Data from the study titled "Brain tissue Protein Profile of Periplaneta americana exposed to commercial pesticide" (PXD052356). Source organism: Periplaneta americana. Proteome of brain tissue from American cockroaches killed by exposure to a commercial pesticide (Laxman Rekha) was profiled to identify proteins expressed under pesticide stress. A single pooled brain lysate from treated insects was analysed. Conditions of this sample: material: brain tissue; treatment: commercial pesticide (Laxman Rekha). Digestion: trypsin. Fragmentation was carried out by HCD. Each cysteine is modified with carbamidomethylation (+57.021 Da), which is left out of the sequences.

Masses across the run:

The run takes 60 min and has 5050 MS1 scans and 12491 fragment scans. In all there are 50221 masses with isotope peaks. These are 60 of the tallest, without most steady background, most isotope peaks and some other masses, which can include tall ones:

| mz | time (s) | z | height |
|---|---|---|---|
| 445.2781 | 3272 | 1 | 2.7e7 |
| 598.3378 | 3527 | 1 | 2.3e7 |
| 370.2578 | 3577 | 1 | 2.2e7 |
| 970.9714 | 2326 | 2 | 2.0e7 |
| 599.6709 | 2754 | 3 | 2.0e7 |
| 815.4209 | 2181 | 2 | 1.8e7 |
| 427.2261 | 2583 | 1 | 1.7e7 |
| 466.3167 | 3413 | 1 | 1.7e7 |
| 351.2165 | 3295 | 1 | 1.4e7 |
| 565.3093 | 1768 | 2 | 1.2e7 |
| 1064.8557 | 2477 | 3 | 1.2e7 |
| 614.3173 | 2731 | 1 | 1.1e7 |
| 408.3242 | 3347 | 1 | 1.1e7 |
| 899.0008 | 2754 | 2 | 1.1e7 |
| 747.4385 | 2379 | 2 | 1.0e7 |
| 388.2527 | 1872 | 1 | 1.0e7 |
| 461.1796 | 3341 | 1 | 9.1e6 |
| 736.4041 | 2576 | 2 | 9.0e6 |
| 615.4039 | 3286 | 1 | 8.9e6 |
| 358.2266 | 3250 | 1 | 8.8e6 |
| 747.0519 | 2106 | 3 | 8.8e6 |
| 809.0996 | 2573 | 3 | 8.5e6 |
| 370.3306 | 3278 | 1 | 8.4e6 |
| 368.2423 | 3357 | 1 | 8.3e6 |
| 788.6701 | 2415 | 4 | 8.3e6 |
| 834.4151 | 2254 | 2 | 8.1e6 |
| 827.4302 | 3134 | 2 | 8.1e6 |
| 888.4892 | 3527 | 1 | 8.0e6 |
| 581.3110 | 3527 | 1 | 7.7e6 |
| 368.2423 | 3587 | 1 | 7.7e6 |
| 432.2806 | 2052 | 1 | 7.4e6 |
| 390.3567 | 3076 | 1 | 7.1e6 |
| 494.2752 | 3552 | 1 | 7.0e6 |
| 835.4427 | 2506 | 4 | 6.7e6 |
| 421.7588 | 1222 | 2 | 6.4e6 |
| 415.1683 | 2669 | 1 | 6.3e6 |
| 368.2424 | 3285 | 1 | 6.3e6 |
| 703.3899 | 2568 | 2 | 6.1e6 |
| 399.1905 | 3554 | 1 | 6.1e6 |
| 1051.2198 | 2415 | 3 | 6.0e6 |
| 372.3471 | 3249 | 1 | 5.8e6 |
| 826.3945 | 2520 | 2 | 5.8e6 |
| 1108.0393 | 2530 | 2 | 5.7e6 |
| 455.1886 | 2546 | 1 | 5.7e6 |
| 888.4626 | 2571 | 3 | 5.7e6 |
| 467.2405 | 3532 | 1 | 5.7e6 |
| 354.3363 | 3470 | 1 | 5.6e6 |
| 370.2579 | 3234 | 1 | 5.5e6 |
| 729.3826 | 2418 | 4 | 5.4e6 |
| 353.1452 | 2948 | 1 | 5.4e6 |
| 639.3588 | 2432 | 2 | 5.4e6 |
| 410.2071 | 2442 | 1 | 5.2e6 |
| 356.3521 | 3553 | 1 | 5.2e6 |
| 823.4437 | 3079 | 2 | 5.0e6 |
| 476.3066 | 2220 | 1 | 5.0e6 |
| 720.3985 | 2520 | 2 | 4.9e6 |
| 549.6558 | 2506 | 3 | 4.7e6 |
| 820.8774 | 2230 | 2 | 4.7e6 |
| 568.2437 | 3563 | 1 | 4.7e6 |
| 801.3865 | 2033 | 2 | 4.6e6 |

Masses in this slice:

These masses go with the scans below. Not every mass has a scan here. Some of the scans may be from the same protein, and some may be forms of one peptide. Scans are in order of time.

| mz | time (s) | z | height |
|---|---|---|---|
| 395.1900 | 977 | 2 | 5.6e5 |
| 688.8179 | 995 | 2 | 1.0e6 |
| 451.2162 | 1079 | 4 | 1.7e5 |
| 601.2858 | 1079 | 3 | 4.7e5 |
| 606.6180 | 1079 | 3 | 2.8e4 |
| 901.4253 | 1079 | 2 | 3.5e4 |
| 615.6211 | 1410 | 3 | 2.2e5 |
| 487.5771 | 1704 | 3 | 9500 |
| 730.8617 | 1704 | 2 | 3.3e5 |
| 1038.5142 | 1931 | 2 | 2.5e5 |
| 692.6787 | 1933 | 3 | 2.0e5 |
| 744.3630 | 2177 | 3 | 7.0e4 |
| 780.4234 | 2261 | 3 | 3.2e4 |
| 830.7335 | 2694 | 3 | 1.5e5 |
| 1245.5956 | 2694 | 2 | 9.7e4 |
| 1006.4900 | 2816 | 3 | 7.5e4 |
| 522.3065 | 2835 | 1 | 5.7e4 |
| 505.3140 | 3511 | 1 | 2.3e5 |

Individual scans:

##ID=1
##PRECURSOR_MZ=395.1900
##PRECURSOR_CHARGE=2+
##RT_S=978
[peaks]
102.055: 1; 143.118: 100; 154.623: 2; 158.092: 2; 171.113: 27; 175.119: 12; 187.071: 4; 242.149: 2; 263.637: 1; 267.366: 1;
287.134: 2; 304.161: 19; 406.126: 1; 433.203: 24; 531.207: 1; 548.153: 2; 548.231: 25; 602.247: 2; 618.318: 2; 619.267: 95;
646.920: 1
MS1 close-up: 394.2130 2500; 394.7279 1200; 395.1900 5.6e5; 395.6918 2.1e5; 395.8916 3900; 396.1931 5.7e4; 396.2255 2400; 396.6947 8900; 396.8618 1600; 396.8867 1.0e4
Peptide: GLADEER
Conf.: high
From: Tropomyosin Per a 7.0102 (P0DSM7)
Ion assignments: 143.12 [a(2)]; 619.27 [y(5)]; 171.11 [b(2)]; 548.23 [y(4)]; 433.20 [y(3)]; 304.16 [y(2)]; 175.12 [y(1)]; 187.07 [int AD]; 287.13 [y(2)-NH3]; 242.15 [b(3)]; 158.09 [y(1)-NH3]; 102.06 [immonium E]; 531.21 [y(4)-NH3]

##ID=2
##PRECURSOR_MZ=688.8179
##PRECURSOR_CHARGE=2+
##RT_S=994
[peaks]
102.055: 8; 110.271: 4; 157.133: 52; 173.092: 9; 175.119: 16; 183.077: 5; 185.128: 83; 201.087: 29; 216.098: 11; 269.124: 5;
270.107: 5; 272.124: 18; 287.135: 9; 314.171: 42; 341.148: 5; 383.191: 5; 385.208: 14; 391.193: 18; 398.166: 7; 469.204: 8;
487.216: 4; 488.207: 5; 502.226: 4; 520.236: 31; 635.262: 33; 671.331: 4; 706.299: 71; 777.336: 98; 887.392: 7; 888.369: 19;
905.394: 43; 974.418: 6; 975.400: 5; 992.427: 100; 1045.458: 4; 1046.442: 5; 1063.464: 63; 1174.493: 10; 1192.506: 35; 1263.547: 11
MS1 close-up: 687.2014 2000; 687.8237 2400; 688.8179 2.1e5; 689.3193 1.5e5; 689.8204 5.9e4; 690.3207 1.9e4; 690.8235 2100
Peptide: LAEASQAADESER
Conf.: high
From: Tropomyosin Per a 7.0102 (P0DSM7)
Ion assignments: 992.43 [y(9)]; 777.34 [y(7)]; 185.13 [b(2)]; 706.30 [y(6)]; 1063.46 [y(10)]; 157.13 [a(2)]; 905.39 [y(8)]; 314.17 [b(3)]; 1192.51 [y(11)]; 635.26 [y(5)]; 520.24 [y(4)]; 201.09 [int AE]; 888.37 [y(8)-NH3]; 391.19 [y(3)]; 272.12 [int AEA]; 175.12 [y(1)]; 385.21 [b(4)]; 1263.55 [y(12)]; 216.10 [int SQ]; 1174.49 [y(11)-H2O]; 287.14 [y(2)-NH3]; 173.09 [int AE-CO]; 102.06 [immonium E]; 887.39 [y(8)-H2O]; 974.42 [y(9)-H2O]; 1046.44 [y(10)-NH3]; 975.40 [y(9)-NH3]; 488.21 [y(9)-NH3++]; 183.08 [int AE-H2O]; 1045.46 [y(10)-H2O]; 502.23 [y(4)-H2O]; 671.33 [b(7)]

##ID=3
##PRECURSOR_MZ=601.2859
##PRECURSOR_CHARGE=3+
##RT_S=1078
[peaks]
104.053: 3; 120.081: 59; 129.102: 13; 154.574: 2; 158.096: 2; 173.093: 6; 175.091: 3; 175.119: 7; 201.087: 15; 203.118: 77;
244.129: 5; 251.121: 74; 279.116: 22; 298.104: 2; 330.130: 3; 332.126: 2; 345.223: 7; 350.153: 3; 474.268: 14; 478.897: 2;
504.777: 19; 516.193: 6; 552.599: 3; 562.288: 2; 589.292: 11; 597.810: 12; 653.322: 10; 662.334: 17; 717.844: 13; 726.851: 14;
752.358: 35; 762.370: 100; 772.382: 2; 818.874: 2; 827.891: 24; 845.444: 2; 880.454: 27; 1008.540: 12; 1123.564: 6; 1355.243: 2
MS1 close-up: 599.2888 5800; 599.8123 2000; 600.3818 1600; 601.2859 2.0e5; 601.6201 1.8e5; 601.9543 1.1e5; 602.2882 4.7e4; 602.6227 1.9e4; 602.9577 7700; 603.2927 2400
Peptide: FMAEEADKKYDEVAR
Conf.: high
From: Tropomyosin Per a 7.0102 (P0DSM7)
Ion assignments: 762.37 [y(13)++]; 251.12 [a(2)]; 120.08 [immonium F]; 752.36 [y(6)]; 880.45 [y(7)]; 827.89 [y(14)++]; 279.12 [b(2)]; 504.78 [y(8)++]; 662.33 [y(11)++]; 201.09 [int AE]; 726.85 [y(12)++]; 474.27 [y(4)]; 717.84 [y(12)-H2O++]; 597.81 [y(10)++]; 1008.54 [y(8)]; 589.29 [y(5)]; 653.32 [y(11)-H2O++]; 175.12 [y(1)]; 345.22 [y(3)]; 1123.56 [y(9)]; 173.09 [int AE-CO]; 244.13 [int DK]; 330.13 [int AEE]; 104.05 [immonium M]; 350.15 [b(3)]; 332.13 [int MAE]; 562.29 [y(9)++]

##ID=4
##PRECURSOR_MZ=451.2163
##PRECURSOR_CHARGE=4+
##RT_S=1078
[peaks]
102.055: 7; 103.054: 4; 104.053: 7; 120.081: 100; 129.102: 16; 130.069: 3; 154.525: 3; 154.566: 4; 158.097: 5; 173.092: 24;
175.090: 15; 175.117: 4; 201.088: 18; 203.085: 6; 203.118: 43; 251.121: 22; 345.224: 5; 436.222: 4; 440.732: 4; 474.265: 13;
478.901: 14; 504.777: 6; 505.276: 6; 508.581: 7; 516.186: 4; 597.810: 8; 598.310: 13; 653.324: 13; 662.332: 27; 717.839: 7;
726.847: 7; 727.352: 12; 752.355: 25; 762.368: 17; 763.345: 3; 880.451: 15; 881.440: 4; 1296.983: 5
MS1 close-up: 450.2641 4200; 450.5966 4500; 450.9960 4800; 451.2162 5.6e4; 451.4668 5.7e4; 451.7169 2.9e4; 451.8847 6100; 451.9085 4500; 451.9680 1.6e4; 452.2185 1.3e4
The same neutral mass as scan 3, in a different charge state and at about the same time. The peaks in common include that scan's y(4), y(6), y(7), y(8)++, y(10)++, y(11)++, y(12)++ and y(13)++.
Peptide: FMAEEADKKYDEVAR
Conf.: high
From: Tropomyosin Per a 7.0102 (P0DSM7)
Ion assignments: 120.08 [immonium F]; 662.33 [y(11)++]; 752.36 [y(6)]; 173.09 [int AE-CO]; 251.12 [a(2)]; 201.09 [int AE]; 762.37 [y(13)++]; 880.45 [y(7)]; 175.09 [int MA-CO]; 474.27 [y(4)]; 653.32 [y(11)-H2O++]; 597.81 [y(10)++]; 508.58 [y(13)+++]; 717.84 [y(12)-H2O++]; 102.06 [immonium E]; 726.85 [y(12)++]; 104.05 [immonium M]; 203.09 [int MA]; 505.28 [y(8)++ isotope]; 504.78 [y(8)++]; 345.22 [y(3)]; 440.73 [y(7)++]; 175.12 [y(1)]

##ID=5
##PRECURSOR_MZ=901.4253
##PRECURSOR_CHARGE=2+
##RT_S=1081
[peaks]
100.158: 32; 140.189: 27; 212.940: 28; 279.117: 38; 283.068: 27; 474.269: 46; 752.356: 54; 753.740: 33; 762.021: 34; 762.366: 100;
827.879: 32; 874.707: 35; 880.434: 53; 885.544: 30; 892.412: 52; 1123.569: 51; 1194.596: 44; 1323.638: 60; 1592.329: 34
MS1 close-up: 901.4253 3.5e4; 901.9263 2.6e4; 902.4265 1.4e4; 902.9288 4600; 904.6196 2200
Same neutral mass as scan 4, in a different charge state and at about the same time. The peaks in common include that scan's y(4), y(6), y(7) and y(13)++.
Peptide: FMAEEADKKYDEVAR
Conf.: high
From: Tropomyosin Per a 7.0102 (P0DSM7)
Ion assignments: 762.37 [y(13)++]; 1323.64 [y(11)]; 752.36 [y(6)]; 880.43 [y(7)]; 892.41 [parent-H2O++]; 1123.57 [y(9)]; 474.27 [y(4)]; 1194.60 [y(10)]; 279.12 [b(2)]; 827.88 [y(14)++]

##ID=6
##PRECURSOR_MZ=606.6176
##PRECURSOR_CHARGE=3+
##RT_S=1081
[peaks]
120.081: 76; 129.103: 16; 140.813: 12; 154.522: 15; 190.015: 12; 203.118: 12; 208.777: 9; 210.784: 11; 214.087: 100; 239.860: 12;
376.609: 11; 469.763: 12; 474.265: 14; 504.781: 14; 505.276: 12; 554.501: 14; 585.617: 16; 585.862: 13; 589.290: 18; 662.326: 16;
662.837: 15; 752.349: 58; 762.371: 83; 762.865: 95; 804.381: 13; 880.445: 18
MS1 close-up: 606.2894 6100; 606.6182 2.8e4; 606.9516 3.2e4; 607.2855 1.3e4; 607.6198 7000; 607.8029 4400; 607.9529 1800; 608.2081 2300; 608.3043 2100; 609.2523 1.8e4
Against scan 4, the neutral mass is about 15.99 Da heavier. Shared peaks include that scan's y(4), y(6), y(7), y(8)++, y(11)++ and y(13)++.
Peptide: FM(+15.99)AEEADKKYDEVAR
Conf.: high
From: Tropomyosin Per a 7.0102 (P0DSM7)
Ion assignments: 762.37 [y(13)++]; 120.08 [immonium F]; 752.35 [y(6)]; 880.45 [y(7)]; 589.29 [y(5)]; 662.33 [y(11)++]; 504.78 [y(8)++]; 474.27 [y(4)]

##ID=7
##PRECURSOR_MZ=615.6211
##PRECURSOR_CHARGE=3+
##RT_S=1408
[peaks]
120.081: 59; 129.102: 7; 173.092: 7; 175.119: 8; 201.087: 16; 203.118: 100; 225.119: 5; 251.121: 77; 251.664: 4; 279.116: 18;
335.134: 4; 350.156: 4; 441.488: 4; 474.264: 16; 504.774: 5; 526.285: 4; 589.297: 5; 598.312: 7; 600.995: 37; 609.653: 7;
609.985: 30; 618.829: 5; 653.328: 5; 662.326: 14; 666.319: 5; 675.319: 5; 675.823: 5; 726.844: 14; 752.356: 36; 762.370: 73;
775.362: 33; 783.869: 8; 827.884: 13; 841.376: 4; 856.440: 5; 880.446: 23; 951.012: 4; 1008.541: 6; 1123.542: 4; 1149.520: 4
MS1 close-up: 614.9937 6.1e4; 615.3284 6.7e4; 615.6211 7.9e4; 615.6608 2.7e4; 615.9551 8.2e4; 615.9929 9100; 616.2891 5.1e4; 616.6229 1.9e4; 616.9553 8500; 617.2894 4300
Peptide: no reliable match

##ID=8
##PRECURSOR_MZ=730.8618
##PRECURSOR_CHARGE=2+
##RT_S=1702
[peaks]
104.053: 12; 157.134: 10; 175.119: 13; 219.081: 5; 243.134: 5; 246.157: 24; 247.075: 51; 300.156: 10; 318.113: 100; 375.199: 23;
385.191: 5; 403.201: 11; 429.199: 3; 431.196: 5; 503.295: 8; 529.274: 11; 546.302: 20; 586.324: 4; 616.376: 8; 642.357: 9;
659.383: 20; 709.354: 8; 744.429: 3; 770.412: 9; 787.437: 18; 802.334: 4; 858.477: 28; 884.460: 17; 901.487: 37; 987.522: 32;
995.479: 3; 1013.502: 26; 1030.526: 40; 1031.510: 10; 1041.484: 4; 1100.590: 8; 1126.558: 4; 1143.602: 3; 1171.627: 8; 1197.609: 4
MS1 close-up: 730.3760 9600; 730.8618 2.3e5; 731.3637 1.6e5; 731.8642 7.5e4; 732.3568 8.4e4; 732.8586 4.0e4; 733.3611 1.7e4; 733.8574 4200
Peptide: MDALENQLK(+43.01)EAR
Conf.: fairly high
From: Tropomyosin Per a 7.0102 (P0DSM7)
Ion assignments: 318.11 [b(3)]; 247.08 [b(2)]; 1030.53 [y(8)]; 901.49 [y(7)]; 1013.50 [y(8)-NH3]; 246.16 [y(2)]; 375.20 [y(3)]; 659.38 [y(5)]; 546.30 [y(4)]; 787.44 [y(6)]; 884.46 [y(7)-NH3]; 175.12 [y(1)]; 104.05 [immonium M]; 403.20 [a(4)]; 529.27 [y(4)-NH3]; 300.16 [int DAL]; 642.36 [y(5)-NH3]; 770.41 [y(6)-NH3]; 243.13 [int LE]; 431.20 [b(4)]; 219.08 [a(2)]; 802.33 [b(7)]; 1143.60 [y(9)]; 429.20 [int DALE]

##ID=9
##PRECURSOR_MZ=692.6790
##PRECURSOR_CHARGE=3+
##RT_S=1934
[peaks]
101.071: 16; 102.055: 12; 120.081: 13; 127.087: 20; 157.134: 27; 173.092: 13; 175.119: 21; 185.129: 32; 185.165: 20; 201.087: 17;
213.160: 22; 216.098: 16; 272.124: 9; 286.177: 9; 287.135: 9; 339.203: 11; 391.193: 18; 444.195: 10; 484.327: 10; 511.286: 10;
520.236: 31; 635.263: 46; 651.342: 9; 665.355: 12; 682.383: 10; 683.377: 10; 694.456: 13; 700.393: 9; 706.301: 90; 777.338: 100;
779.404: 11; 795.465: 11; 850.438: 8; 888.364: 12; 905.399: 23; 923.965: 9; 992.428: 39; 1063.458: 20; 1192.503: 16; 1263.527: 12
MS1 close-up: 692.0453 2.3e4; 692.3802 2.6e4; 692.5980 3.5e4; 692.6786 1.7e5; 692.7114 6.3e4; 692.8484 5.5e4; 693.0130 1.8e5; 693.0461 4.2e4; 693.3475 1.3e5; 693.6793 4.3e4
Relative to scan 2, the neutral mass is about 699.39 Da heavier. Shared peaks include scan 2's y(4), y(5), y(6), y(7), y(8), y(9), y(10) and y(11).
Peptide: LATATAK(+43.01)LAEASQAADESER
Conf.: fairly high
From: Tropomyosin Per a 7.0102 (P0DSM7)
Ion assignments: 777.34 [y(7)]; 706.30 [y(6)]; 635.26 [y(5)]; 992.43 [y(9)]; 185.13 [b(2)]; 520.24 [y(4)]; 157.13 [a(2)]; 905.40 [y(8)]; 175.12 [y(1)]; 1063.46 [y(10)]; 391.19 [y(3)]; 201.09 [int AE]; 101.07 [immonium Q]; 1192.50 [y(11)]; 216.10 [int SQ]; 173.09 [int AT]; 888.36 [y(8)-NH3]; 102.06 [immonium E]; 339.20 [b(4)-H2O]; 795.47 [b(8)-H2O]; 683.38 [b(7)-NH3]; 444.20 [y(8)-H2O++]; 511.29 [b(6)-H2O]; 682.38 [b(7)-H2O]; 286.18 [b(3)]; 287.14 [y(2)-NH3]; 700.39 [b(7)]; 272.12 [int AEA]

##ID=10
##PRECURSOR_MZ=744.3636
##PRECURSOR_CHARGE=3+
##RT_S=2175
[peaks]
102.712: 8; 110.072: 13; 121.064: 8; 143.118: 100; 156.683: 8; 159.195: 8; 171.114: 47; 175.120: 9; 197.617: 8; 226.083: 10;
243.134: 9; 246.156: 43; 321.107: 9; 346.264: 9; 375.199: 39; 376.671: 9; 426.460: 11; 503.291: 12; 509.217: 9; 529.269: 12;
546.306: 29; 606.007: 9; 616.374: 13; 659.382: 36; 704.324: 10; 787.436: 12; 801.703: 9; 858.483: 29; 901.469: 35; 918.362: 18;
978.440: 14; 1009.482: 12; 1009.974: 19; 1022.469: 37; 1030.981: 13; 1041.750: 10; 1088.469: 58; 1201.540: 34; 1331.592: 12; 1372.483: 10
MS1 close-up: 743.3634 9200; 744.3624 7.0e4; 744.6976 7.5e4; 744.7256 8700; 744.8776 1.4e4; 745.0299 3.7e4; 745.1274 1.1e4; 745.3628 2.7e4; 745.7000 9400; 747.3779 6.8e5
Compared with scan 8, this peptide measures about 770.36 Da heavier. Recurring here: that scan's y(1), y(2), y(3), y(4), y(5), y(6) and y(7). Moved by the same mass: scan 8's b(3) to 1088.47 (b(10) here), b(4) to 1201.54 (b(11) here).
Peptide: GLADEERMDALENQLK(+43.01)EAR
Conf.: fairly high
From: Tropomyosin Per a 7.0102 (P0DSM7)
Ion assignments: 143.12 [a(2)]; 1088.47 [b(10)]; 171.11 [b(2)]; 246.16 [y(2)]; 375.20 [y(3)]; 1022.47 [y(17)-NH3++]; 659.38 [y(5)]; 901.47 [y(7)]; 1201.54 [b(11)]; 546.31 [y(4)]; 1030.98 [y(17)++]; 787.44 [y(6)]; 529.27 [y(4)-NH3]; 175.12 [y(1)]; 509.22 [b(9)++]; 243.13 [int LE]

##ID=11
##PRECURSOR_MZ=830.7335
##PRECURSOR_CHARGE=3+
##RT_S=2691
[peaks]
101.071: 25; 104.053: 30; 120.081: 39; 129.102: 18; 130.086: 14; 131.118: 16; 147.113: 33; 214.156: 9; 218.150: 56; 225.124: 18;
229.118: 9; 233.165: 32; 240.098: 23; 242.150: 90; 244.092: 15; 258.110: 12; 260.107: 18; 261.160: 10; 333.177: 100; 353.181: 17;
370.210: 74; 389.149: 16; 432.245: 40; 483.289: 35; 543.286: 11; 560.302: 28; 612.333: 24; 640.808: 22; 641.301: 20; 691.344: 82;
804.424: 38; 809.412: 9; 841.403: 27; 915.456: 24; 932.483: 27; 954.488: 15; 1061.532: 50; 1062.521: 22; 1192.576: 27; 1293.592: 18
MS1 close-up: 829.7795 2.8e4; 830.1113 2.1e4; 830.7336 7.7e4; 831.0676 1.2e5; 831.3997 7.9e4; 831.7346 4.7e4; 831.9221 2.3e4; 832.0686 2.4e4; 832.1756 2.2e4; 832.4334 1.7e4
Peptide: IQQIENDLDQTMEQLMQVN(+0.98)AK
Conf.: high
From: Tropomyosin Per a 7.0102 (P0DSM7)
Ion assignments: 333.18 [y(3)]; 242.15 [b(2)]; 691.34 [y(6)]; 370.21 [b(3)]; 218.15 [y(2)]; 1061.53 [y(9)]; 432.25 [y(4)]; 804.42 [y(7)]; 483.29 [b(4)]; 147.11 [y(1)]; 104.05 [immonium M]; 560.30 [y(5)]; 841.40 [b(7)]; 1192.58 [y(10)]; 932.48 [y(8)]; 101.07 [immonium Q]; 612.33 [b(5)]; 915.46 [y(8)-NH3]; 240.10 [int EQ-H2O]; 225.12 [b(2)-NH3]; 129.10 [y(1)-H2O]; 260.11 [int MQ]; 353.18 [b(3)-NH3]; 389.15 [int MEQ]; 244.09 [int EN]; 954.49 [b(8)]; 130.09 [y(1)-NH3]; 258.11 [int EQ]; 543.29 [y(5)-NH3]; 214.16 [a(2)]; 229.12 [int DL]

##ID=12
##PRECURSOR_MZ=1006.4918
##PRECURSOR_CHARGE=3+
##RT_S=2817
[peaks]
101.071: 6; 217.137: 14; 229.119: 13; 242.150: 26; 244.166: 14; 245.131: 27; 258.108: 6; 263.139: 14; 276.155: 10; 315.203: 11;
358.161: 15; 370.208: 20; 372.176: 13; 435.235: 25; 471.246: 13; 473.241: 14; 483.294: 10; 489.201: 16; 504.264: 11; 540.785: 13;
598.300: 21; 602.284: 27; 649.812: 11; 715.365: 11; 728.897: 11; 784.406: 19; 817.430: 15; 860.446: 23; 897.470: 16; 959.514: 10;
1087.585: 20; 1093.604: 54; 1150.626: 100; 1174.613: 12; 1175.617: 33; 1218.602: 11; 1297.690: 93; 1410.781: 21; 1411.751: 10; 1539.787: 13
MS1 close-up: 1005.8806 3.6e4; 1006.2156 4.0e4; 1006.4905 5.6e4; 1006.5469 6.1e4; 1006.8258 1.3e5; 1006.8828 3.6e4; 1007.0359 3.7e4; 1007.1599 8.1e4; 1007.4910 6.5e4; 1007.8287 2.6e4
Peptide: IQQIENDLDQTMEQLMQVNAK(+43.01)LDEK
Conf.: very low
From: Tropomyosin Per a 7.0102 (P0DSM7), if the peptide is right
Ion assignments: 242.15 [b(2)]; 860.45 [y(7)]; 370.21 [b(3)]; 504.26 [y(4)]; 959.51 [y(8)]; 276.16 [y(2)]; 483.29 [b(4)]; 101.07 [immonium Q]

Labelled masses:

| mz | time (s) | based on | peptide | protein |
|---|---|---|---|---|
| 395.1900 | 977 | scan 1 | GLADEER | Tropomyosin Per a 7.0102 (P0DSM7) |
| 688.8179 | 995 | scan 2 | LAEASQAADESER | Tropomyosin Per a 7.0102 (P0DSM7) |
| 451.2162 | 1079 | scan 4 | FMAEEADKKYDEVAR | Tropomyosin Per a 7.0102 (P0DSM7) |
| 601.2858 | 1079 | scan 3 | FMAEEADKKYDEVAR | Tropomyosin Per a 7.0102 (P0DSM7) |
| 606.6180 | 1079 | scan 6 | FM(+15.99)AEEADKKYDEVAR | Tropomyosin Per a 7.0102 (P0DSM7) |
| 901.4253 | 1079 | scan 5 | FMAEEADKKYDEVAR | Tropomyosin Per a 7.0102 (P0DSM7) |
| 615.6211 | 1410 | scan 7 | no label | - |
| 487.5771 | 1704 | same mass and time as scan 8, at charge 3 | MDALENQLK(+43.01)EAR | Tropomyosin Per a 7.0102 (P0DSM7) |
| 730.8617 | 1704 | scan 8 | MDALENQLK(+43.01)EAR | Tropomyosin Per a 7.0102 (P0DSM7) |
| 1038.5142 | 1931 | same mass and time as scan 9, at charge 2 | LATATAK(+43.01)LAEASQAADESER | Tropomyosin Per a 7.0102 (P0DSM7) |
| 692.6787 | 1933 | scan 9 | LATATAK(+43.01)LAEASQAADESER | Tropomyosin Per a 7.0102 (P0DSM7) |
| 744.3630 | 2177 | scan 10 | GLADEERMDALENQLK(+43.01)EAR | Tropomyosin Per a 7.0102 (P0DSM7) |
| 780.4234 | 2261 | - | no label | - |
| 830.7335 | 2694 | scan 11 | IQQIENDLDQTMEQLMQVN(+0.98)AK | Tropomyosin Per a 7.0102 (P0DSM7) |
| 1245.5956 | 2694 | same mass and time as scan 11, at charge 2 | IQQIENDLDQTMEQLMQVN(+0.98)AK | Tropomyosin Per a 7.0102 (P0DSM7) |
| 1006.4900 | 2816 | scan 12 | IQQIENDLDQTMEQLMQVNAK(+43.01)LDEK (only a guess) | Tropomyosin Per a 7.0102 (P0DSM7), if the peptide is right |
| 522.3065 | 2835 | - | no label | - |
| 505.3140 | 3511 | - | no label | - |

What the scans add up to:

- Scans 1, 2, 3, 4, 5, 6, 8, 9, 10 and 11: 7 peptides of Tropomyosin Per a 7.0102 (P0DSM7). These scans cover residues 50-70, 106-125 and 134-167 of its 284 residues. Scan 12 may belong here too.